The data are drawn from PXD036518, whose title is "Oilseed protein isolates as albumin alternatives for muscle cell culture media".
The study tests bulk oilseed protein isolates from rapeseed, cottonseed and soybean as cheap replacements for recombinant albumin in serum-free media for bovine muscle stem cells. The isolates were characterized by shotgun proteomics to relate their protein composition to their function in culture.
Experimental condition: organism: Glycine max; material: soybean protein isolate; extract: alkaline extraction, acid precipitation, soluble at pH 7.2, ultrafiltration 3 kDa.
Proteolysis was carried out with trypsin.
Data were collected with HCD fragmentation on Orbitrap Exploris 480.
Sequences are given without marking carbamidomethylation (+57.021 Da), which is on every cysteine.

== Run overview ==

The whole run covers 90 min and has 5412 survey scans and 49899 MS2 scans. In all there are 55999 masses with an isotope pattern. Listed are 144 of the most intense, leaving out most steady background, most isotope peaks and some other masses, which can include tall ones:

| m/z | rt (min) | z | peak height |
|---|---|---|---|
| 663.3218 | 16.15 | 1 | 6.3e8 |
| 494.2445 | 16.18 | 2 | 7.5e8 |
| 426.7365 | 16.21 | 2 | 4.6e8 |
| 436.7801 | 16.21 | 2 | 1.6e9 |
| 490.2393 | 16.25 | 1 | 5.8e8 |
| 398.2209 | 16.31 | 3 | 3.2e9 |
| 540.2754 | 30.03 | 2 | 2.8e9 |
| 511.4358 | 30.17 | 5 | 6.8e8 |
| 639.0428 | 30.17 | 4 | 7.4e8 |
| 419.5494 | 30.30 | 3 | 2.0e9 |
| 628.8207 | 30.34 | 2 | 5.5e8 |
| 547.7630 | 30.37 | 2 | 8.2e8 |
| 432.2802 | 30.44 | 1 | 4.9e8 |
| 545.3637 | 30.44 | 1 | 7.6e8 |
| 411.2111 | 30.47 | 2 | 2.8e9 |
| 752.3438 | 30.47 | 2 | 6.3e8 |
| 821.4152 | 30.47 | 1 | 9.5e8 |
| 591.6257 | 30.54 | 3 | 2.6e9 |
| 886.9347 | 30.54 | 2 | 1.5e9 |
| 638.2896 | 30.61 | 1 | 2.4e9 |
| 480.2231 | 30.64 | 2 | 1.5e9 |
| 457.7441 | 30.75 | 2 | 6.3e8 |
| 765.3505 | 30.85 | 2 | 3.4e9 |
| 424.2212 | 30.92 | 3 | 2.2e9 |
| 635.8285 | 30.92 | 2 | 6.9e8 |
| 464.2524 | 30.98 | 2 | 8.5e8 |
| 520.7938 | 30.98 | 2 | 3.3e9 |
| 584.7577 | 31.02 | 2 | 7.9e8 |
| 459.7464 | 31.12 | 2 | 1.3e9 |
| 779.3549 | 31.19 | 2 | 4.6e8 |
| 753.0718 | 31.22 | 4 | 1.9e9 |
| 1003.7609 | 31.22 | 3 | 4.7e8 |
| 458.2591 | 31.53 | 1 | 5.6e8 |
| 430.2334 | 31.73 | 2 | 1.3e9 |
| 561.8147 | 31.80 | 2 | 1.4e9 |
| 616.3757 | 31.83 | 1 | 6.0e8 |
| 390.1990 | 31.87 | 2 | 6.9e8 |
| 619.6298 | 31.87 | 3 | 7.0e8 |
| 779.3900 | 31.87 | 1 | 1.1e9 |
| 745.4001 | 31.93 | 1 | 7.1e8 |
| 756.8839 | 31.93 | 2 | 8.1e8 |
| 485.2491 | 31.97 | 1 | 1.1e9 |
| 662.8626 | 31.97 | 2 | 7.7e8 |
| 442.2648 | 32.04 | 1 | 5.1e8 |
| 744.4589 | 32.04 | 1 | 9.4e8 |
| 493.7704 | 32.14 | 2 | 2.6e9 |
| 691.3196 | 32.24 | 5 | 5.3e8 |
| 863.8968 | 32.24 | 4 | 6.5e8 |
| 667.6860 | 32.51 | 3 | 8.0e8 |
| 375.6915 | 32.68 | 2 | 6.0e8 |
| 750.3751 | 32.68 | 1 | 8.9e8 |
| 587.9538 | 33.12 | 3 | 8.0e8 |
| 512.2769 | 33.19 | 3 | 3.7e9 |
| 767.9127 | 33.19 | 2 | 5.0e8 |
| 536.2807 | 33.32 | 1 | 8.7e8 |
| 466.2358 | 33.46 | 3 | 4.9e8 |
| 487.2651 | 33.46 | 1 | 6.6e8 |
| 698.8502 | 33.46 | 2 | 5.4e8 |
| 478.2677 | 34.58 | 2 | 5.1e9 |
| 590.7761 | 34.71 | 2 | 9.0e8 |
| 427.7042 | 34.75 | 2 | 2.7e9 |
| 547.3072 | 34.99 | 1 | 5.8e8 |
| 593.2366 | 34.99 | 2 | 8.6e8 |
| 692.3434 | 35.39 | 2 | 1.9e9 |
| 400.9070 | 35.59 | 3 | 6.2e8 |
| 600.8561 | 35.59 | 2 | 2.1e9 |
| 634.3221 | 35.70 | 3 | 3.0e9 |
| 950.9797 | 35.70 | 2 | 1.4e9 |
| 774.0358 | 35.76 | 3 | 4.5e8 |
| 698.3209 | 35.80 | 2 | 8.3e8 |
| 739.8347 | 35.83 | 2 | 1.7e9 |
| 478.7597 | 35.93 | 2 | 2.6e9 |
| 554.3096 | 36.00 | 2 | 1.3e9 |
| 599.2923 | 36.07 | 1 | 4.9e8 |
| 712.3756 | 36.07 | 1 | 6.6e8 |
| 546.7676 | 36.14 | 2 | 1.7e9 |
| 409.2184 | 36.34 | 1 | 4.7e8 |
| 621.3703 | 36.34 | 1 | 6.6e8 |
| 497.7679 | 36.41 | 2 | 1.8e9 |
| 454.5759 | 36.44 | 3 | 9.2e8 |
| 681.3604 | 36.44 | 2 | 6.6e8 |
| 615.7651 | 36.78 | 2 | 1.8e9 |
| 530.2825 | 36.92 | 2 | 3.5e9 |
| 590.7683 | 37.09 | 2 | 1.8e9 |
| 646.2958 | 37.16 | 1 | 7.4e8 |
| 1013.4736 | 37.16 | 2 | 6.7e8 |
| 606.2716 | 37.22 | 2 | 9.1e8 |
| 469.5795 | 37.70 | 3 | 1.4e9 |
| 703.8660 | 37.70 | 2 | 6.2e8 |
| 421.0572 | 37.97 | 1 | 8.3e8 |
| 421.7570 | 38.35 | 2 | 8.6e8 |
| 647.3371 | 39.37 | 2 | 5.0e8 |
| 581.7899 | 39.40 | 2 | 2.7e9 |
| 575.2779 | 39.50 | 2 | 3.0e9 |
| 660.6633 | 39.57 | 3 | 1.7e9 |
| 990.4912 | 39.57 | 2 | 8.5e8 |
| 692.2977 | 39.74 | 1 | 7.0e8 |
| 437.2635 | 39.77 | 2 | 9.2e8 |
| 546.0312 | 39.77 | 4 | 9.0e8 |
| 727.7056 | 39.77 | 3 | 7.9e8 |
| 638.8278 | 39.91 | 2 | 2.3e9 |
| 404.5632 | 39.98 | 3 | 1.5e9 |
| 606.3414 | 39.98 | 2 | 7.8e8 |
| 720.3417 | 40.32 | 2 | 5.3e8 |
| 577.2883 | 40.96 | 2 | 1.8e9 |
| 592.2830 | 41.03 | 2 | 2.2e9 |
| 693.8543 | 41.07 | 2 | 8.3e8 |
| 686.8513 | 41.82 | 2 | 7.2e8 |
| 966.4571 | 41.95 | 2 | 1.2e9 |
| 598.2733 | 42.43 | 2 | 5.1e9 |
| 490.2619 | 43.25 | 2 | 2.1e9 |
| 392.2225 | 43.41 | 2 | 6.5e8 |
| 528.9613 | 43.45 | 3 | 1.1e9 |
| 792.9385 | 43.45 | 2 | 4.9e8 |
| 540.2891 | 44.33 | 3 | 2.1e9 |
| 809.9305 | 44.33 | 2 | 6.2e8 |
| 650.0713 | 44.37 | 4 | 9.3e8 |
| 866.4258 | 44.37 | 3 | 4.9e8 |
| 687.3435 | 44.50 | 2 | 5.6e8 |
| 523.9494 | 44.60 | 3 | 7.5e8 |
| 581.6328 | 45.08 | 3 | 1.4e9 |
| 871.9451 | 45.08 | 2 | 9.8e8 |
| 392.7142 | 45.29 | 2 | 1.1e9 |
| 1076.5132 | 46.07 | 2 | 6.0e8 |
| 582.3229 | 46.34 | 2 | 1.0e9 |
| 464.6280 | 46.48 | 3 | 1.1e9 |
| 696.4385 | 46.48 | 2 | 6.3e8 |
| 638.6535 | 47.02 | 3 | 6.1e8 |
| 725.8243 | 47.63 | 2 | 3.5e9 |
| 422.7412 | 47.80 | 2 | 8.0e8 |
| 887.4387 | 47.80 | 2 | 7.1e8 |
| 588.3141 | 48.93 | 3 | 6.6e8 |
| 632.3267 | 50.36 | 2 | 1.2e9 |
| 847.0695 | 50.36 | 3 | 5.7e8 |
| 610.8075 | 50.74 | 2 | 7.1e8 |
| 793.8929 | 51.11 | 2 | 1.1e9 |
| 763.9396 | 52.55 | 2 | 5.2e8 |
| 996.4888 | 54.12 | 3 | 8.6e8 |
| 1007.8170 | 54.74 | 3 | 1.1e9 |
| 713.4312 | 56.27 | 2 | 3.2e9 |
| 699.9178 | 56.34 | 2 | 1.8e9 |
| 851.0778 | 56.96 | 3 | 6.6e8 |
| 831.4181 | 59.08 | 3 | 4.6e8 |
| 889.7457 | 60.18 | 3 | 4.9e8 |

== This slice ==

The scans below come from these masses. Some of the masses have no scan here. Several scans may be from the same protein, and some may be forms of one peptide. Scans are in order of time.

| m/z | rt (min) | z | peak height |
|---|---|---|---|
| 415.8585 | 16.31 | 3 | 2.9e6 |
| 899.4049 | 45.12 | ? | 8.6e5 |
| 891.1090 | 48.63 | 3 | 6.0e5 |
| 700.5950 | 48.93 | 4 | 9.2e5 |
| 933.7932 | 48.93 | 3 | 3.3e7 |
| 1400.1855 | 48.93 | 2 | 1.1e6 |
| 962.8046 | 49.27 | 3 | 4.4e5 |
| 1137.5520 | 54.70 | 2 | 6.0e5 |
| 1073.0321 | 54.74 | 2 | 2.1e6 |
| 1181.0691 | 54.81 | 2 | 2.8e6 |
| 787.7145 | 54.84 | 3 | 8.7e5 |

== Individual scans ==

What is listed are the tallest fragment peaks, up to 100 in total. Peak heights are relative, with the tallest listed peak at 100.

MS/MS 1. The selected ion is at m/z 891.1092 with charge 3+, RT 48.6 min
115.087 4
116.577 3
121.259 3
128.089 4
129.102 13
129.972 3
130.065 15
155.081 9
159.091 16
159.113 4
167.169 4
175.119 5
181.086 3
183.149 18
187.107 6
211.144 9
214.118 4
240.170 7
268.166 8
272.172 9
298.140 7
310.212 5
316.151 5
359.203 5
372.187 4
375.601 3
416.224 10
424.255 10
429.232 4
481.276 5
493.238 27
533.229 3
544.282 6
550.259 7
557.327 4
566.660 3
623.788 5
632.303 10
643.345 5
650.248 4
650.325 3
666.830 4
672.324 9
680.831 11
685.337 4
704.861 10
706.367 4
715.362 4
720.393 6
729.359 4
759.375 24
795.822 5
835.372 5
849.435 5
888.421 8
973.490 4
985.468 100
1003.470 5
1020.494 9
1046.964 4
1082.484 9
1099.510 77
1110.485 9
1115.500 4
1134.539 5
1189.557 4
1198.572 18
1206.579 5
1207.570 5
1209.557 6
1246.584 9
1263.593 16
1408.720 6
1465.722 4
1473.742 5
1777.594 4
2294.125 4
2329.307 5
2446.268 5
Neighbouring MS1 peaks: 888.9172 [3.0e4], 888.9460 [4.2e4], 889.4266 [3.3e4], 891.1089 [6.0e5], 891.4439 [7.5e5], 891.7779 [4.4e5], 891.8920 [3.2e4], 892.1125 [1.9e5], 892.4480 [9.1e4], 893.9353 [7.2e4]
Annotated peaks:
m/z 175.119: y1
m/z 272.172: y2
m/z 359.203: y3
m/z 416.224: y4
m/z 544.282: y5
m/z 759.375: y7
m/z 888.421: y8
m/z 985.468: y9
m/z 493.238: y9++
m/z 1099.510: y10
m/z 550.259: y10++
m/z 1198.572: y11
m/z 1408.720: y13
m/z 704.861: y13++
m/z 1465.722: y14
m/z 187.107: b2
m/z 316.151: b3
m/z 429.232: b4
m/z 557.327: b5
m/z 720.393: b6
m/z 849.435: b7
m/z 1020.494: b9
m/z 1206.579: b10
m/z 1263.593: b11
m/z 632.303: b11++
m/z 680.831: b12++
m/z 1473.742: b13
m/z 1082.484: y10-NH3
m/z 298.140: b3-H2O
m/z 1003.470: b9-NH3
m/z 1189.557: b10-NH3
m/z 1246.584: b11-NH3
m/z 623.788: b11-NH3++
m/z 672.324: b12-NH3++
m/z 159.113: a2
m/z 155.081: internal-GP
m/z 183.149: internal-PL-CO
m/z 211.144: internal-PL
m/z 214.118: internal-VN
m/z 268.166: internal-GPL
m/z 310.212: internal-PLV
m/z 424.255: internal-PLVN
m/z 159.091: immonium W
Match: VSELKYEGNWGPLVNPESQQGSPR
ID confidence: very strong

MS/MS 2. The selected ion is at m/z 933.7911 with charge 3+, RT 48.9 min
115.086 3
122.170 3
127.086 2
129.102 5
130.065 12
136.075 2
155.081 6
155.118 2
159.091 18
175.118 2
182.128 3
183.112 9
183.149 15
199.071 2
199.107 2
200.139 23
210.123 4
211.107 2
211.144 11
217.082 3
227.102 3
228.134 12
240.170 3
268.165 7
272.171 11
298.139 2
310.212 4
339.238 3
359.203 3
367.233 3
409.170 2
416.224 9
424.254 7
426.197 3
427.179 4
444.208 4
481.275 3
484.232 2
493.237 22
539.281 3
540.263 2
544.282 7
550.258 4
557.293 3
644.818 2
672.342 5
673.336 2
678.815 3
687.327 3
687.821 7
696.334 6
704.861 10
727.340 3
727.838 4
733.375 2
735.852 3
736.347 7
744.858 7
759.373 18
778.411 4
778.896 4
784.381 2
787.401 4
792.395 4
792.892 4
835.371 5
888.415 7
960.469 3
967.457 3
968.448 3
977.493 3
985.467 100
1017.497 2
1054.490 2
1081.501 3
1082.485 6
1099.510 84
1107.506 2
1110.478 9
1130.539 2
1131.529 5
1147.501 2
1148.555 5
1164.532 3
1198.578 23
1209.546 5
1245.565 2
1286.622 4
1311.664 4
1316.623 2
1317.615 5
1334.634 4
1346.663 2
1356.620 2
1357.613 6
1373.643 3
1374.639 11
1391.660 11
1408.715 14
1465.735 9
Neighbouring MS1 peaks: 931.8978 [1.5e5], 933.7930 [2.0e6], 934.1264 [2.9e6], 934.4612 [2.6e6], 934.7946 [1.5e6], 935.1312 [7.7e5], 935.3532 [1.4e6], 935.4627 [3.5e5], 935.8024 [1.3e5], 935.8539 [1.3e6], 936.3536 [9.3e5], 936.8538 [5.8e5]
Against scan 1, the neutral mass is about 128.05 Da heavier. Recurring here: scan 1's y9, y9++, y10, y10++, y11, y13, y13++ and y14. Shifted by that mass: that scan's b3 to 444.208 (b4 here), b7 to 977.493 (b8 here), b9 to 1148.555 (b10 here), b10 to 1334.634 (b11 here), b11 to 1391.660 (b12 here).
Annotated peaks:
m/z 175.118: y1
m/z 272.171: y2
m/z 359.203: y3
m/z 416.224: y4
m/z 544.282: y5
m/z 672.342: y6
m/z 759.373: y7
m/z 888.415: y8
m/z 985.467: y9
m/z 493.237: y9++
m/z 1099.510: y10
m/z 550.258: y10++
m/z 1198.578: y11
m/z 1311.664: y12
m/z 1408.715: y13
m/z 704.861: y13++
m/z 1465.735: y14
m/z 733.375: y14++
m/z 1286.622: y23++
m/z 228.134: b2
m/z 444.208: b4
m/z 557.293: b5
m/z 977.493: b8
m/z 1148.555: b10
m/z 1334.634: b11
m/z 1391.660: b12
m/z 696.334: b12++
m/z 744.858: b13++
m/z 967.457: y9-H2O
m/z 968.448: y9-NH3
m/z 484.232: y9-H2O++
m/z 1081.501: y10-H2O
m/z 1082.485: y10-NH3
m/z 210.123: b2-H2O
m/z 211.107: b2-NH3
m/z 298.139: b3-NH3
m/z 426.197: b4-H2O
m/z 427.179: b4-NH3
m/z 539.281: b5-H2O
m/z 540.263: b5-NH3
m/z 960.469: b8-NH3
m/z 1130.539: b10-H2O
m/z 1131.529: b10-NH3
m/z 1316.623: b11-H2O
m/z 1317.615: b11-NH3
m/z 1373.643: b12-H2O
m/z 1374.639: b12-NH3
m/z 687.327: b12-H2O++
m/z 687.821: b12-NH3++
m/z 735.852: b13-H2O++
m/z 736.347: b13-NH3++
m/z 792.395: b14-H2O++
m/z 792.892: b14-NH3++
m/z 200.139: a2
m/z 127.086: internal-GP-CO
m/z 155.081: internal-GP
m/z 183.149: internal-PL-CO
m/z 199.071: internal-SE-H2O
m/z 199.107: internal-PE-CO
m/z 211.144: internal-PL
m/z 217.082: internal-SE
m/z 227.102: internal-PE
m/z 268.165: internal-GPL
m/z 310.212: internal-PLV
m/z 367.233: internal-GPLV
m/z 424.254: internal-PLVN
m/z 136.075: immonium Y
m/z 159.091: immonium W
Match: QVSELKYEGNWGPLVNPESQQGSPR
ID confidence: very strong

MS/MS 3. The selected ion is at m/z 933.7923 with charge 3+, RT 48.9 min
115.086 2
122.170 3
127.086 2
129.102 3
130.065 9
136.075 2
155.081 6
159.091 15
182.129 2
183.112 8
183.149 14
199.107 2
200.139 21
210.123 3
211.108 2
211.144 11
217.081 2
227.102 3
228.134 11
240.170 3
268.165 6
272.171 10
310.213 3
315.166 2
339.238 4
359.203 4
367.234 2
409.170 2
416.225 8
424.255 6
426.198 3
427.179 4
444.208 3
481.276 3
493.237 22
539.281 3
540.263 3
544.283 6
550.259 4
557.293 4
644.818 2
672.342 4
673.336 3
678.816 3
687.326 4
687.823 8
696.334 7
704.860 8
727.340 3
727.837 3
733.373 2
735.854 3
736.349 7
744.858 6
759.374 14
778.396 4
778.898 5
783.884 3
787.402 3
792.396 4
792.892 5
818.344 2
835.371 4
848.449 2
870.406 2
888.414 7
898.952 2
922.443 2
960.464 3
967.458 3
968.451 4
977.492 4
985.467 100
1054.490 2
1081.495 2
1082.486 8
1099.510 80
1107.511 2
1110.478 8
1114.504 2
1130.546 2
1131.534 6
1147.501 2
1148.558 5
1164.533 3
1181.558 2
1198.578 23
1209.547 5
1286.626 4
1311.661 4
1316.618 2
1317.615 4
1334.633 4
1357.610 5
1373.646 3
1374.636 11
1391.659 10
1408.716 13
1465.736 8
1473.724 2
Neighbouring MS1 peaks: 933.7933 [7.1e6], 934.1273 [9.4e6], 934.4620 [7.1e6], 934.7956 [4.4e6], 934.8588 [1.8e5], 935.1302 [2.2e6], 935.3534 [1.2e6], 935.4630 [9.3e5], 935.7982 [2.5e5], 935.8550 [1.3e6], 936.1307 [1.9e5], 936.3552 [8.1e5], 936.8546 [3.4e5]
The same precursor as scan 2 and at about the same time. The peaks in common include that scan's y10++, y11, y12, y13, y13++, y14, y14++ and y23++.
Annotated peaks:
m/z 272.171: y2
m/z 359.203: y3
m/z 416.225: y4
m/z 544.283: y5
m/z 672.342: y6
m/z 759.374: y7
m/z 888.414: y8
m/z 985.467: y9
m/z 493.237: y9++
m/z 1099.510: y10
m/z 550.259: y10++
m/z 1198.578: y11
m/z 1311.661: y12
m/z 1408.716: y13
m/z 704.860: y13++
m/z 1465.736: y14
m/z 733.373: y14++
m/z 1286.626: y23++
m/z 228.134: b2
m/z 315.166: b3
m/z 444.208: b4
m/z 557.293: b5
m/z 848.449: b7
m/z 977.492: b8
m/z 1148.558: b10
m/z 1334.633: b11
m/z 1391.659: b12
m/z 696.334: b12++
m/z 744.858: b13++
m/z 870.406: y8-H2O
m/z 967.458: y9-H2O
m/z 968.451: y9-NH3
m/z 1081.495: y10-H2O
m/z 1082.486: y10-NH3
m/z 1181.558: y11-NH3
m/z 210.123: b2-H2O
m/z 211.108: b2-NH3
m/z 426.198: b4-H2O
m/z 427.179: b4-NH3
m/z 539.281: b5-H2O
m/z 540.263: b5-NH3
m/z 960.464: b8-NH3
m/z 1130.546: b10-H2O
m/z 1131.534: b10-NH3
m/z 1316.618: b11-H2O
m/z 1317.615: b11-NH3
m/z 1373.646: b12-H2O
m/z 1374.636: b12-NH3
m/z 687.326: b12-H2O++
m/z 687.823: b12-NH3++
m/z 735.854: b13-H2O++
m/z 736.349: b13-NH3++
m/z 792.396: b14-H2O++
m/z 792.892: b14-NH3++
m/z 898.952: b16-H2O++
m/z 200.139: a2
m/z 127.086: internal-GP-CO
m/z 155.081: internal-GP
m/z 183.149: internal-PL-CO
m/z 199.107: internal-PE-CO
m/z 211.144: internal-PL
m/z 217.081: internal-SE
m/z 227.102: internal-PE
m/z 268.165: internal-GPL
m/z 310.213: internal-PLV
m/z 367.234: internal-GPLV
m/z 424.255: internal-PLVN
m/z 136.075: immonium Y
m/z 159.091: immonium W
Match: QVSELKYEGNWGPLVNPESQQGSPR
ID confidence: very strong

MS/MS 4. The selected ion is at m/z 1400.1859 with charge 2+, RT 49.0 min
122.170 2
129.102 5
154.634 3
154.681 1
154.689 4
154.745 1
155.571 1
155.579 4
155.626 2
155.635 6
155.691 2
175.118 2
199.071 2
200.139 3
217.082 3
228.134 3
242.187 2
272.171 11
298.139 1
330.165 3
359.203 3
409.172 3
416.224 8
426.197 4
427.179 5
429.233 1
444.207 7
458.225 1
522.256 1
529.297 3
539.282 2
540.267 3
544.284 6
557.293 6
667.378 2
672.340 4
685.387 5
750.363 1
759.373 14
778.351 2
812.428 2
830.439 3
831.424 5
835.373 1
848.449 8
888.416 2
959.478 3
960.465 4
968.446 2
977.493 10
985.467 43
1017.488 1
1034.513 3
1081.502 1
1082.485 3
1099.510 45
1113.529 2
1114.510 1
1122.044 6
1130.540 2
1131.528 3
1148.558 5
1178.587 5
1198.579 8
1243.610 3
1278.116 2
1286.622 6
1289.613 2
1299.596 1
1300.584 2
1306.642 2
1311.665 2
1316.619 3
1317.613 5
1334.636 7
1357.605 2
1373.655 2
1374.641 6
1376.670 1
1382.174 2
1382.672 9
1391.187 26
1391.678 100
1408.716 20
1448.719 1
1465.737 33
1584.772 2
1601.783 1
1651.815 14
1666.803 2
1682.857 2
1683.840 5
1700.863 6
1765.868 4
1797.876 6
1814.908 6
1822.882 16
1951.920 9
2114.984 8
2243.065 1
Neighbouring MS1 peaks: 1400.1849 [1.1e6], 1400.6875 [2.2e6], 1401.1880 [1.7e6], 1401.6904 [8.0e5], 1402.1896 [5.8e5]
The same neutral mass as scan 3, at another charge and at about the same time. The peaks in common include scan 3's y8, y9, y10, y11, y12, y13, y14 and y23++.
Annotated peaks:
m/z 175.118: y1
m/z 272.171: y2
m/z 359.203: y3
m/z 416.224: y4
m/z 544.284: y5
m/z 672.340: y6
m/z 759.373: y7
m/z 888.416: y8
m/z 985.467: y9
m/z 1099.510: y10
m/z 1198.579: y11
m/z 1311.665: y12
m/z 1408.716: y13
m/z 1465.737: y14
m/z 1651.815: y15
m/z 1765.868: y16
m/z 1822.882: y17
m/z 1951.920: y18
m/z 2114.984: y19
m/z 2243.065: y20
m/z 1122.044: y20++
m/z 1178.587: y21++
m/z 1286.622: y23++
m/z 228.134: b2
m/z 444.207: b4
m/z 557.293: b5
m/z 685.387: b6
m/z 848.449: b7
m/z 977.493: b8
m/z 1034.513: b9
m/z 1148.558: b10
m/z 1334.636: b11
m/z 1601.783: b14
m/z 1700.863: b15
m/z 1814.908: b16
m/z 968.446: y9-NH3
m/z 1081.502: y10-H2O
m/z 1082.485: y10-NH3
m/z 1448.719: y14-NH3
m/z 1113.529: y20-NH3++
m/z 1278.116: y23-NH3++
m/z 298.139: b3-NH3
m/z 426.197: b4-H2O
m/z 427.179: b4-NH3
m/z 539.282: b5-H2O
m/z 540.267: b5-NH3
m/z 667.378: b6-H2O
m/z 830.439: b7-H2O
m/z 831.424: b7-NH3
m/z 959.478: b8-H2O
m/z 960.465: b8-NH3
m/z 1017.488: b9-NH3
m/z 1130.540: b10-H2O
m/z 1131.528: b10-NH3
m/z 1316.619: b11-H2O
m/z 1317.613: b11-NH3
m/z 1373.655: b12-H2O
m/z 1374.641: b12-NH3
m/z 1584.772: b14-NH3
m/z 1682.857: b15-H2O
m/z 1683.840: b15-NH3
m/z 1797.876: b16-NH3
m/z 200.139: a2
m/z 529.297: a5
m/z 1306.642: a11
m/z 1391.187: prec-H2O++
m/z 199.071: internal-SE-H2O
m/z 217.082: internal-SE
m/z 242.187: internal-LK
m/z 330.165: internal-SEL
m/z 429.233: internal-VSEL
Match: QVSELKYEGNWGPLVNPESQQGSPR
ID confidence: very strong

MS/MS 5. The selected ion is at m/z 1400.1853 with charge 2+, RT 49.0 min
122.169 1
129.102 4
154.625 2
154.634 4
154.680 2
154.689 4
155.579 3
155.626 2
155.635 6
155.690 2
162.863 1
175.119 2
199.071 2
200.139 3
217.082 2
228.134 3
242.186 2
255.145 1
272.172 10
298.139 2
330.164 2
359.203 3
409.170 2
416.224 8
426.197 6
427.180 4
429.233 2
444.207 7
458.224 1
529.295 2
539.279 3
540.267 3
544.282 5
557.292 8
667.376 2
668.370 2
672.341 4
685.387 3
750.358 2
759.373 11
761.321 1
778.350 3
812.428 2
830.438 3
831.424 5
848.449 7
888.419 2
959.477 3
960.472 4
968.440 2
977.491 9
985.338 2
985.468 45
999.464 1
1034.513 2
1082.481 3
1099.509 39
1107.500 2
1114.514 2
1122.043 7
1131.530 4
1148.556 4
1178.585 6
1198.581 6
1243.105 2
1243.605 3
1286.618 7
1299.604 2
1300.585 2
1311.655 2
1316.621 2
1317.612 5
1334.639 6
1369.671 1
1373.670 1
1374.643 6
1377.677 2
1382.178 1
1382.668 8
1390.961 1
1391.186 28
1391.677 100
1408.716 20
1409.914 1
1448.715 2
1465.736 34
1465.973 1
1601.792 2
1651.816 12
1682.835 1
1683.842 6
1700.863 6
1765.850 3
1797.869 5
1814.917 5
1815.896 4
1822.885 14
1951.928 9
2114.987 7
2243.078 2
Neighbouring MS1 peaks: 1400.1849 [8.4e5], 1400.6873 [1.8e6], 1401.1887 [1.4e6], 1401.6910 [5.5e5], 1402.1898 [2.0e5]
Same neutral mass as scan 3, at another charge and at about the same time. The peaks in common include that scan's y8, y9, y10, y11, y12, y13, y14 and y23++.
Annotated peaks:
m/z 175.119: y1
m/z 272.172: y2
m/z 359.203: y3
m/z 416.224: y4
m/z 544.282: y5
m/z 672.341: y6
m/z 759.373: y7
m/z 888.419: y8
m/z 985.468: y9
m/z 1099.509: y10
m/z 1198.581: y11
m/z 1311.655: y12
m/z 1408.716: y13
m/z 1465.736: y14
m/z 1651.816: y15
m/z 1765.850: y16
m/z 1822.885: y17
m/z 1951.928: y18
m/z 2114.987: y19
m/z 2243.078: y20
m/z 1122.043: y20++
m/z 1178.585: y21++
m/z 1243.105: y22++
m/z 1286.618: y23++
m/z 228.134: b2
m/z 444.207: b4
m/z 557.292: b5
m/z 685.387: b6
m/z 848.449: b7
m/z 977.491: b8
m/z 1034.513: b9
m/z 1148.556: b10
m/z 1334.639: b11
m/z 1601.792: b14
m/z 1700.863: b15
m/z 1814.917: b16
m/z 255.145: y2-NH3
m/z 968.440: y9-NH3
m/z 1082.481: y10-NH3
m/z 1448.715: y14-NH3
m/z 298.139: b3-NH3
m/z 426.197: b4-H2O
m/z 427.180: b4-NH3
m/z 539.279: b5-H2O
m/z 540.267: b5-NH3
m/z 667.376: b6-H2O
m/z 830.438: b7-H2O
m/z 831.424: b7-NH3
m/z 959.477: b8-H2O
m/z 960.472: b8-NH3
m/z 1131.530: b10-NH3
m/z 1316.621: b11-H2O
m/z 1317.612: b11-NH3
m/z 1683.842: b15-NH3
m/z 1797.869: b16-NH3
m/z 200.139: a2
m/z 529.295: a5
m/z 1391.186: prec-H2O++
m/z 199.071: internal-SE-H2O
m/z 217.082: internal-SE
m/z 242.186: internal-LK
m/z 330.164: internal-SEL
m/z 429.233: internal-VSEL
m/z 1243.605: y22++ isotope
Match: QVSELKYEGNWGPLVNPESQQGSPR
ID confidence: very strong

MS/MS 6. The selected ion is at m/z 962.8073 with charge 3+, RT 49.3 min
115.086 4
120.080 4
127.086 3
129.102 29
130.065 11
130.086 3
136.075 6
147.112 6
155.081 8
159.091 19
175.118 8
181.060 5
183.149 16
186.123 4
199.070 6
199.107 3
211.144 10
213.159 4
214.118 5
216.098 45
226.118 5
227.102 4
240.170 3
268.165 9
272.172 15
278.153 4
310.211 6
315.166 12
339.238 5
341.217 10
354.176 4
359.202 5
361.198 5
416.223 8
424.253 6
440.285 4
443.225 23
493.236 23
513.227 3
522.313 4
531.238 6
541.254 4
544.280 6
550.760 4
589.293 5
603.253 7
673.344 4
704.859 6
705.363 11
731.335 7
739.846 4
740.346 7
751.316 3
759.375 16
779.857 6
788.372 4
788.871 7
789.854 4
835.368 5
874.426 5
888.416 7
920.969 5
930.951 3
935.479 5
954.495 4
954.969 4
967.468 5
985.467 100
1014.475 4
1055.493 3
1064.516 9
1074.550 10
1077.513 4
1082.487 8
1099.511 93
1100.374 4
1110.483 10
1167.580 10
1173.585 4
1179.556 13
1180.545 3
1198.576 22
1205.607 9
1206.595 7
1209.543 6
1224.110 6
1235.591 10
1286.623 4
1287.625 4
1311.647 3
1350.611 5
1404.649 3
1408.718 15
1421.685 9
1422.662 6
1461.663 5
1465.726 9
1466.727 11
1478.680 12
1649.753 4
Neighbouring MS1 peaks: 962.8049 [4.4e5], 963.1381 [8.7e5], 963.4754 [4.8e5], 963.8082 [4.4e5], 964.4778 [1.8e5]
Against scan 4, this peptide measures about 87.04 Da heavier. The peaks in common include that scan's y8, y9, y10, y11, y12, y13, y14 and y23++. Moved by the same mass: scan 4's b4 to 531.238 (b5 here), b7 to 935.479 (b8 here), b8 to 1064.516 (b9 here), b10 to 1235.591 (b11 here), b11 to 1421.685 (b12 here).
Annotated peaks:
m/z 175.118: y1
m/z 272.172: y2
m/z 359.202: y3
m/z 416.223: y4
m/z 544.280: y5
m/z 759.375: y7
m/z 888.416: y8
m/z 985.467: y9
m/z 493.236: y9++
m/z 1099.511: y10
m/z 1198.576: y11
m/z 1311.647: y12
m/z 1408.718: y13
m/z 704.859: y13++
m/z 1465.726: y14
m/z 1286.623: y23++
m/z 216.098: b2
m/z 315.166: b3
m/z 531.238: b5
m/z 935.479: b8
m/z 1064.516: b9
m/z 1235.591: b11
m/z 1421.685: b12
m/z 1478.680: b13
m/z 739.846: b13++
m/z 788.372: b14++
m/z 967.468: y9-H2O
m/z 1082.487: y10-NH3
m/z 541.254: y10-H2O++
m/z 874.426: y16-H2O++
m/z 199.070: b2-NH3
m/z 513.227: b5-H2O
m/z 1404.649: b12-NH3
m/z 1461.663: b13-NH3
m/z 731.335: b13-NH3++
m/z 779.857: b14-NH3++
m/z 127.086: internal-GP-CO
m/z 155.081: internal-GP
m/z 183.149: internal-PL-CO
m/z 186.123: internal-VN-CO
m/z 199.107: internal-PE-CO
m/z 211.144: internal-PL
m/z 213.159: internal-LV
m/z 214.118: internal-VN
m/z 227.102: internal-PE
m/z 268.165: internal-GPL
m/z 310.211: internal-PLV
m/z 424.253: internal-PLVN
m/z 136.075: immonium Y
m/z 159.091: immonium W
m/z 740.346: b13++ isotope
m/z 788.871: b14++ isotope
m/z 1466.727: y14 isotope
Match: SQVSELKYEGNWGPLVNPESQQGSPR
ID confidence: very strong

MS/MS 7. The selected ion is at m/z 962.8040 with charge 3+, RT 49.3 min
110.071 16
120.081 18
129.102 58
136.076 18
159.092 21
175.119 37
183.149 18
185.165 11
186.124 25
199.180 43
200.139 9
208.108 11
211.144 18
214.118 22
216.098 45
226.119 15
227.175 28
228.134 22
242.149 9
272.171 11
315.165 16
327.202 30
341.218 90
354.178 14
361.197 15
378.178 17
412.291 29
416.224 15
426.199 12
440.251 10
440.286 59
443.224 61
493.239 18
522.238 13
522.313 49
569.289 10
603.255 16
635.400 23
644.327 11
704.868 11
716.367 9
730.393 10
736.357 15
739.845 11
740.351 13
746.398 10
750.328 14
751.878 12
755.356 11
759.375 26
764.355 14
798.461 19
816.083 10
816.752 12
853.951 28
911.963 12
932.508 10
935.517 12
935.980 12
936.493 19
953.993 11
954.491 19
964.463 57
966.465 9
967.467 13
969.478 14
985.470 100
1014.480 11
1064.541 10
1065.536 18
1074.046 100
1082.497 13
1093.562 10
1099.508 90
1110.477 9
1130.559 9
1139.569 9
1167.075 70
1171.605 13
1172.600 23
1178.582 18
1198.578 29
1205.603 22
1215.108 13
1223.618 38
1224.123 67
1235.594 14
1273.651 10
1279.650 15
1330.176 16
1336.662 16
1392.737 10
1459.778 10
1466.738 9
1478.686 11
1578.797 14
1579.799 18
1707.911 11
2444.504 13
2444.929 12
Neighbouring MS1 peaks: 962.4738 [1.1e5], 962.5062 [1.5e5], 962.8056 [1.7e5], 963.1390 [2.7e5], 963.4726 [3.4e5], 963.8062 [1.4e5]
The same precursor as scan 6 and at about the same time. Shared peaks include that scan's y2, y4, y7, y9, y9++, y10, y11 and y13++.
Annotated peaks:
m/z 175.119: y1
m/z 272.171: y2
m/z 416.224: y4
m/z 759.375: y7
m/z 985.470: y9
m/z 493.239: y9++
m/z 1099.508: y10
m/z 1198.578: y11
m/z 704.868: y13++
m/z 1178.582: y21++
m/z 216.098: b2
m/z 315.165: b3
m/z 644.327: b6
m/z 1064.541: b9
m/z 1235.594: b11
m/z 1478.686: b13
m/z 739.845: b13++
m/z 967.467: y9-H2O
m/z 1082.497: y10-NH3
m/z 327.202: internal-LVN
m/z 136.076: immonium Y
m/z 159.092: immonium W
m/z 740.351: b13++ isotope
Match: SQVSELKYEGNWGPLVNPESQQGSPR
ID confidence: very strong

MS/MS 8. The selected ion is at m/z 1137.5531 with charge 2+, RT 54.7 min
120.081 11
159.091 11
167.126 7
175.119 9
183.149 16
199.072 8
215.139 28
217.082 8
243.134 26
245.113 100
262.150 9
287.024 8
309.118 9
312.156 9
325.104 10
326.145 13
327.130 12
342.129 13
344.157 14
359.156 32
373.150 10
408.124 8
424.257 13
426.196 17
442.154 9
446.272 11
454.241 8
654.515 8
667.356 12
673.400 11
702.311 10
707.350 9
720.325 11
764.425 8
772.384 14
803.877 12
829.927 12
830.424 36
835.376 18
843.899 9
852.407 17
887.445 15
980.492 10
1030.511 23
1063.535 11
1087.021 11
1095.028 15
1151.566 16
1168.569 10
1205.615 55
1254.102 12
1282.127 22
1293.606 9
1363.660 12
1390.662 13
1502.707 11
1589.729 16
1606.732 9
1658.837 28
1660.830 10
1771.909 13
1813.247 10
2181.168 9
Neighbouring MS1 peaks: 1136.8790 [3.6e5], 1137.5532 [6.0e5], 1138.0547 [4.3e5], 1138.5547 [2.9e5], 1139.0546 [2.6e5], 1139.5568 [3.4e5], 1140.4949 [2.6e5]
Annotated peaks:
m/z 245.113: y2
m/z 359.156: y3
m/z 1502.707: y13
m/z 344.157: b3
m/z 772.384: b7
m/z 1063.535: b9
m/z 1363.660: b12
m/z 1606.732: b14
m/z 803.877: b14++
m/z 852.407: b15++
m/z 342.129: y3-NH3
m/z 199.072: b2-NH3
m/z 326.145: b3-H2O
m/z 327.130: b3-NH3
m/z 426.196: b4-NH3
m/z 1589.729: b14-NH3
m/z 843.899: b15-NH3++
m/z 424.257: internal-PLVN
m/z 454.241: internal-WGPL
m/z 159.091: immonium W
Match: QSQVSELKYEGNWGPLVNPE
ID confidence: strong

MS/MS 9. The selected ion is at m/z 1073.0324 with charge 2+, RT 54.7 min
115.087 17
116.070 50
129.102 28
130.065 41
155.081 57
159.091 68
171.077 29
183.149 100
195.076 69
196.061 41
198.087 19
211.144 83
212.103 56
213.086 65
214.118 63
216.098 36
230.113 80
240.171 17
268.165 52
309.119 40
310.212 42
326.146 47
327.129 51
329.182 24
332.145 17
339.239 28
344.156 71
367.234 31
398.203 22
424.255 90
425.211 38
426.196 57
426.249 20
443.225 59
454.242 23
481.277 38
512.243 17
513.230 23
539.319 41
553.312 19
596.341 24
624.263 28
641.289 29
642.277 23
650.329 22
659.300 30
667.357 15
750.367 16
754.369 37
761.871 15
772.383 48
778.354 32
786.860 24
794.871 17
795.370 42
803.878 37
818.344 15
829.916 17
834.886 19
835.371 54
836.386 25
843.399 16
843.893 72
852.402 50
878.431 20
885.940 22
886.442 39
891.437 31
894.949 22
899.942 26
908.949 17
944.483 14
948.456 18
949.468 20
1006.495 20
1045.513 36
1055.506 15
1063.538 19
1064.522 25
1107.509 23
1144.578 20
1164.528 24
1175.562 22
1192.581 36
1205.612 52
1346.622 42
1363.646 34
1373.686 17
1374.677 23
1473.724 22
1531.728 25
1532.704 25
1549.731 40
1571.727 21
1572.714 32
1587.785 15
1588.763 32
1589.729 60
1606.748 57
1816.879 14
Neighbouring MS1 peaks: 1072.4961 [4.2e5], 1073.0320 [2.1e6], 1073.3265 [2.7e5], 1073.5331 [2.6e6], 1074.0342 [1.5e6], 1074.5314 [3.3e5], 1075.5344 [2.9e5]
Relative to scan 8, the neutral mass is about 129.04 Da lighter. Shared peaks include scan 8's b3, b7, b9, b12, b14, b14++ and b15++. Moved by the same mass: scan 8's y2 to 116.070 (y1 here), y3 to 230.113 (y2 here), y13 to 1373.686 (y12 here).
Annotated peaks:
m/z 116.070: y1
m/z 230.113: y2
m/z 329.182: y3
m/z 539.319: y5
m/z 596.341: y6
m/z 1373.686: y12
m/z 216.098: b2
m/z 344.156: b3
m/z 443.225: b4
m/z 659.300: b6
m/z 772.383: b7
m/z 1063.538: b9
m/z 1192.581: b10
m/z 1363.646: b12
m/z 1549.731: b13
m/z 1606.748: b14
m/z 803.878: b14++
m/z 852.402: b15++
m/z 1816.879: b16
m/z 908.949: b16++
m/z 212.103: y2-H2O
m/z 213.086: y2-NH3
m/z 424.255: y4-H2O
m/z 198.087: b2-H2O
m/z 326.146: b3-H2O
m/z 327.129: b3-NH3
m/z 425.211: b4-H2O
m/z 426.196: b4-NH3
m/z 512.243: b5-H2O
m/z 513.230: b5-NH3
m/z 641.289: b6-H2O
m/z 642.277: b6-NH3
m/z 754.369: b7-H2O
m/z 1175.562: b10-NH3
m/z 1346.622: b12-NH3
m/z 1531.728: b13-H2O
m/z 1532.704: b13-NH3
m/z 1589.729: b14-NH3
m/z 794.871: b14-H2O++
m/z 795.370: b14-NH3++
m/z 843.399: b15-H2O++
m/z 843.893: b15-NH3++
m/z 899.942: b16-H2O++
m/z 949.468: b17-H2O++
m/z 1006.495: b18-H2O++
m/z 1064.522: prec-NH3++
m/z 155.081: internal-GP
m/z 183.149: internal-PL-CO
m/z 211.144: internal-PL
m/z 214.118: internal-VN
m/z 268.165: internal-GPL
m/z 310.212: internal-PLV
m/z 367.234: internal-GPLV
m/z 454.242: internal-WGPL
m/z 159.091: immonium W
m/z 1374.677: y12 isotope
Match: QSQVSELKYEGNWGPLVNP
ID confidence: very strong

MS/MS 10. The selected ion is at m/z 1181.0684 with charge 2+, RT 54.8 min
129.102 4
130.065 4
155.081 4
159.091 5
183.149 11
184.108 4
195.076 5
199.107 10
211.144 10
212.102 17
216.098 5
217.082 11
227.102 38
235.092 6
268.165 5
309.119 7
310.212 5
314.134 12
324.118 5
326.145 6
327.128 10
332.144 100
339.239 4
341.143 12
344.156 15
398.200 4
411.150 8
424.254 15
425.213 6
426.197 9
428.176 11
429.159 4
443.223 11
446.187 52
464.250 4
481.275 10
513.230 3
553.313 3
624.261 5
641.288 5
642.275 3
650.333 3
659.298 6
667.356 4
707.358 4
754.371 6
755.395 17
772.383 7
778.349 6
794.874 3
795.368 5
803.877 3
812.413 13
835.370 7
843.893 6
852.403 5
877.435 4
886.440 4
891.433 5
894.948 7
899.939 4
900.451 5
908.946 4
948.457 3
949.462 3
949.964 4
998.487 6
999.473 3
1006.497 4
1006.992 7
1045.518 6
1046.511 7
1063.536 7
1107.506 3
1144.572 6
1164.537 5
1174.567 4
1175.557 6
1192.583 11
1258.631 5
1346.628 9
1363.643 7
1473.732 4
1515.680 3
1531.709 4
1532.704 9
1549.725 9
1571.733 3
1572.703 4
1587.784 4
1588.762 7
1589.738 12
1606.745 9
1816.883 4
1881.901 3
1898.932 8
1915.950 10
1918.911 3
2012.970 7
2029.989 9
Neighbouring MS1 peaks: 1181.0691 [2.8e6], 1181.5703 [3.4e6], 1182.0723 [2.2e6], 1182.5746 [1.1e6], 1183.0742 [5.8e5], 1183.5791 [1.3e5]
Relative to scan 8, the neutral mass is about 87.03 Da heavier. The peaks in common include that scan's b3, b7, b9, b12, b14, b14++ and b15++. Shifted by that mass: that scan's y2 to 332.144 (y3 here), y3 to 446.187 (y4 here).
Annotated peaks:
m/z 235.092: y2
m/z 332.144: y3
m/z 446.187: y4
m/z 755.395: y7
m/z 812.413: y8
m/z 998.487: y9
m/z 1918.911: y17
m/z 216.098: b2
m/z 344.156: b3
m/z 443.223: b4
m/z 659.298: b6
m/z 772.383: b7
m/z 1063.536: b9
m/z 1192.583: b10
m/z 1363.643: b12
m/z 1549.725: b13
m/z 1606.745: b14
m/z 803.877: b14++
m/z 852.403: b15++
m/z 1816.883: b16
m/z 908.946: b16++
m/z 1915.950: b17
m/z 2029.989: b18
m/z 217.082: y2-H2O
m/z 314.134: y3-H2O
m/z 428.176: y4-H2O
m/z 429.159: y4-NH3
m/z 1571.733: y14-H2O
m/z 326.145: b3-H2O
m/z 327.128: b3-NH3
m/z 425.213: b4-H2O
m/z 426.197: b4-NH3
m/z 513.230: b5-NH3
m/z 641.288: b6-H2O
m/z 642.275: b6-NH3
m/z 754.371: b7-H2O
m/z 1046.511: b9-NH3
m/z 1174.567: b10-H2O
m/z 1175.557: b10-NH3
m/z 1346.628: b12-NH3
m/z 1531.709: b13-H2O
m/z 1532.704: b13-NH3
m/z 794.874: b14-H2O++
m/z 843.893: b15-NH3++
m/z 899.939: b16-H2O++
m/z 1898.932: b17-NH3
m/z 949.964: b17-NH3++
m/z 2012.970: b18-NH3
m/z 1006.497: b18-H2O++
m/z 1006.992: b18-NH3++
m/z 155.081: internal-GP
m/z 183.149: internal-PL-CO
m/z 184.108: internal-NP-CO
m/z 199.107: internal-PE-CO
m/z 211.144: internal-PL
m/z 212.102: internal-NP
m/z 227.102: internal-PE
m/z 268.165: internal-GPL
m/z 310.212: internal-PLV
m/z 341.143: internal-NPE
m/z 424.254: internal-PLVN
m/z 159.091: immonium W
Match: QSQVSELKYEGNWGPLVNPES
ID confidence: very strong

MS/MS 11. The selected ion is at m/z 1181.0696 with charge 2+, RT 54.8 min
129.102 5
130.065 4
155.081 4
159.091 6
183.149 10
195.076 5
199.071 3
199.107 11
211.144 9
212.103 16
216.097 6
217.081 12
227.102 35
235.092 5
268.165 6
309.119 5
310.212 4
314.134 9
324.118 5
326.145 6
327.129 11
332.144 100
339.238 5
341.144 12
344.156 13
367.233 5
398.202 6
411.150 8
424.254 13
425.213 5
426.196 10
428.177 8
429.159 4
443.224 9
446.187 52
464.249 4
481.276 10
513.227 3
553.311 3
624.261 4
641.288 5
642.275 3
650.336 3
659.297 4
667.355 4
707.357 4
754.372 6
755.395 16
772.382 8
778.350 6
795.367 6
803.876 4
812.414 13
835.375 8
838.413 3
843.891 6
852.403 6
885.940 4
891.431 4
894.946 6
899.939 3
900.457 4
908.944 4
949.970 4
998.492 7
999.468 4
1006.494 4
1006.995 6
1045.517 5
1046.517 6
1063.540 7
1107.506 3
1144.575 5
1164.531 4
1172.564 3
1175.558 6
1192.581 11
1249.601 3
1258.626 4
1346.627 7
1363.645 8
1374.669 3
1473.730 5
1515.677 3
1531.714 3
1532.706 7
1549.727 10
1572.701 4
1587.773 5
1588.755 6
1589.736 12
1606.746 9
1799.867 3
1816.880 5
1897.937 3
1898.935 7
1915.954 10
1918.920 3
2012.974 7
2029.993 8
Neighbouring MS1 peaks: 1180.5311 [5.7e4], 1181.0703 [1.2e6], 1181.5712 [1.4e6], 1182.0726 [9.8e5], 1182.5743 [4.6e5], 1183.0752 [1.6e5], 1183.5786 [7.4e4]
Same precursor as scan 10 and at about the same time. Recurring here: that scan's b18, y2, y3, y4, y7, y8, y9 and y17.
Annotated peaks:
m/z 235.092: y2
m/z 332.144: y3
m/z 446.187: y4
m/z 755.395: y7
m/z 812.414: y8
m/z 998.492: y9
m/z 1918.920: y17
m/z 216.097: b2
m/z 344.156: b3
m/z 443.224: b4
m/z 659.297: b6
m/z 772.382: b7
m/z 1063.540: b9
m/z 1192.581: b10
m/z 1249.601: b11
m/z 1363.645: b12
m/z 1549.727: b13
m/z 1606.746: b14
m/z 803.876: b14++
m/z 852.403: b15++
m/z 1816.880: b16
m/z 908.944: b16++
m/z 1915.954: b17
m/z 2029.993: b18
m/z 217.081: y2-H2O
m/z 314.134: y3-H2O
m/z 428.177: y4-H2O
m/z 429.159: y4-NH3
m/z 199.071: b2-NH3
m/z 326.145: b3-H2O
m/z 327.129: b3-NH3
m/z 425.213: b4-H2O
m/z 426.196: b4-NH3
m/z 513.227: b5-NH3
m/z 641.288: b6-H2O
m/z 642.275: b6-NH3
m/z 754.372: b7-H2O
m/z 1046.517: b9-NH3
m/z 1175.558: b10-NH3
m/z 1346.627: b12-NH3
m/z 1531.714: b13-H2O
m/z 1532.706: b13-NH3
m/z 795.367: b14-NH3++
m/z 843.891: b15-NH3++
m/z 1799.867: b16-NH3
m/z 899.939: b16-H2O++
m/z 1897.937: b17-H2O
m/z 1898.935: b17-NH3
m/z 949.970: b17-NH3++
m/z 2012.974: b18-NH3
m/z 1006.494: b18-H2O++
m/z 1006.995: b18-NH3++
m/z 1172.564: prec-NH3++
m/z 155.081: internal-GP
m/z 183.149: internal-PL-CO
m/z 199.107: internal-PE-CO
m/z 211.144: internal-PL
m/z 212.103: internal-NP
m/z 227.102: internal-PE
m/z 268.165: internal-GPL
m/z 310.212: internal-PLV
m/z 341.144: internal-NPE
m/z 367.233: internal-GPLV
m/z 424.254: internal-PLVN
m/z 159.091: immonium W
Match: QSQVSELKYEGNWGPLVNPES
ID confidence: very strong

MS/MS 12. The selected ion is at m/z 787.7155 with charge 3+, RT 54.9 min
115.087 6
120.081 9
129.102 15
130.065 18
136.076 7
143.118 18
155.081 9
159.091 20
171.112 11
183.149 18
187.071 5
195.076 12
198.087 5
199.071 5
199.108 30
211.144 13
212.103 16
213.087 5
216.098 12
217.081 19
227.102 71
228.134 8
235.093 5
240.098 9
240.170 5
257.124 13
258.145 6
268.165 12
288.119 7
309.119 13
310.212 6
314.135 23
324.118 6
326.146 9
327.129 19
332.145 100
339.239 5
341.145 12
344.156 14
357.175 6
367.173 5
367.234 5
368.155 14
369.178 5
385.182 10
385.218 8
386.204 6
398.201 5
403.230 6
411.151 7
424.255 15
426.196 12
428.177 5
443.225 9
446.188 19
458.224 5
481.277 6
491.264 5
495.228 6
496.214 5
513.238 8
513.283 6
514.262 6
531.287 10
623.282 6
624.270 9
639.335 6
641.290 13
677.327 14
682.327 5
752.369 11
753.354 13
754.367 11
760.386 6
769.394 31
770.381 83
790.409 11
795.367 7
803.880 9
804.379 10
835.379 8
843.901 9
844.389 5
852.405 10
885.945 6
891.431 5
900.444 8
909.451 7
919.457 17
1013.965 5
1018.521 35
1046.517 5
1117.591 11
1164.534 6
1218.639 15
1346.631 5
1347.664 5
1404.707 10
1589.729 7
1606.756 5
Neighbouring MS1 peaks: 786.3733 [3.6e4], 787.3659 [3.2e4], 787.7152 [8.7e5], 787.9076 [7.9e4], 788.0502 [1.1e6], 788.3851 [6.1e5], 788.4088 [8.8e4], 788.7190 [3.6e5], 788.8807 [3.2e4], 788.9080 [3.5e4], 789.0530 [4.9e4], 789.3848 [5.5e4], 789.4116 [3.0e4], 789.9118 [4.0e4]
Same neutral mass as scan 11, at another charge and at about the same time. Recurring here: scan 11's b3, b4, b14, b14++, b15++, y2, y3 and y4.
Annotated peaks:
m/z 235.093: y2
m/z 332.145: y3
m/z 446.188: y4
m/z 216.098: b2
m/z 344.156: b3
m/z 443.225: b4
m/z 682.327: b12++
m/z 1606.756: b14
m/z 803.880: b14++
m/z 852.405: b15++
m/z 217.081: y2-H2O
m/z 314.135: y3-H2O
m/z 428.177: y4-H2O
m/z 198.087: b2-H2O
m/z 199.071: b2-NH3
m/z 326.146: b3-H2O
m/z 327.129: b3-NH3
m/z 426.196: b4-NH3
m/z 641.290: b6-H2O
m/z 754.367: b7-H2O
m/z 1046.517: b9-NH3
m/z 1346.631: b12-NH3
m/z 795.367: b14-NH3++
m/z 268.165: internal-GPL
m/z 310.212: internal-PLV
m/z 341.145: internal-NPE
m/z 367.234: internal-GPLV
m/z 424.255: internal-PLVN
m/z 136.076: immonium Y
m/z 159.091: immonium W
m/z 804.379: b14++ isotope
Match: QSQVSELKYEGNWGPLVNPES
ID confidence: very strong

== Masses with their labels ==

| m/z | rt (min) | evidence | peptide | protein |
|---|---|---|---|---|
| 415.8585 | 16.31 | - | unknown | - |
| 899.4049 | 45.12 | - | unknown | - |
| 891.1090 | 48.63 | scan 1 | VSELKYEGNWGPLVNPESQQGSPR | GY4 |
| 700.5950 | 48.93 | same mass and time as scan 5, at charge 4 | QVSELKYEGNWGPLVNPESQQGSPR | GY4 |
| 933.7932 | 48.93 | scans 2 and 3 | QVSELKYEGNWGPLVNPESQQGSPR | GY4 |
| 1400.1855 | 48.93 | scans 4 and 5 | QVSELKYEGNWGPLVNPESQQGSPR | GY4 |
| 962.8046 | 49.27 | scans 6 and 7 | SQVSELKYEGNWGPLVNPESQQGSPR | GY4 |
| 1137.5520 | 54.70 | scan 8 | QSQVSELKYEGNWGPLVNPE | GY4 |
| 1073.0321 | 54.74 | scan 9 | QSQVSELKYEGNWGPLVNP | GY4 |
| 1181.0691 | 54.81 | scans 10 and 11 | QSQVSELKYEGNWGPLVNPES | GY4 |
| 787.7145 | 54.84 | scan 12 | QSQVSELKYEGNWGPLVNPES | GY4 |

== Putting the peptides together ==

- Scans 1, 2, 3, 4, 5, 6, 7, 8, 9, 10, 11 and 12: 6 peptides of Glycinin G4 (GY4, P02858). These scans cover residues 533-559 of its 563 residues.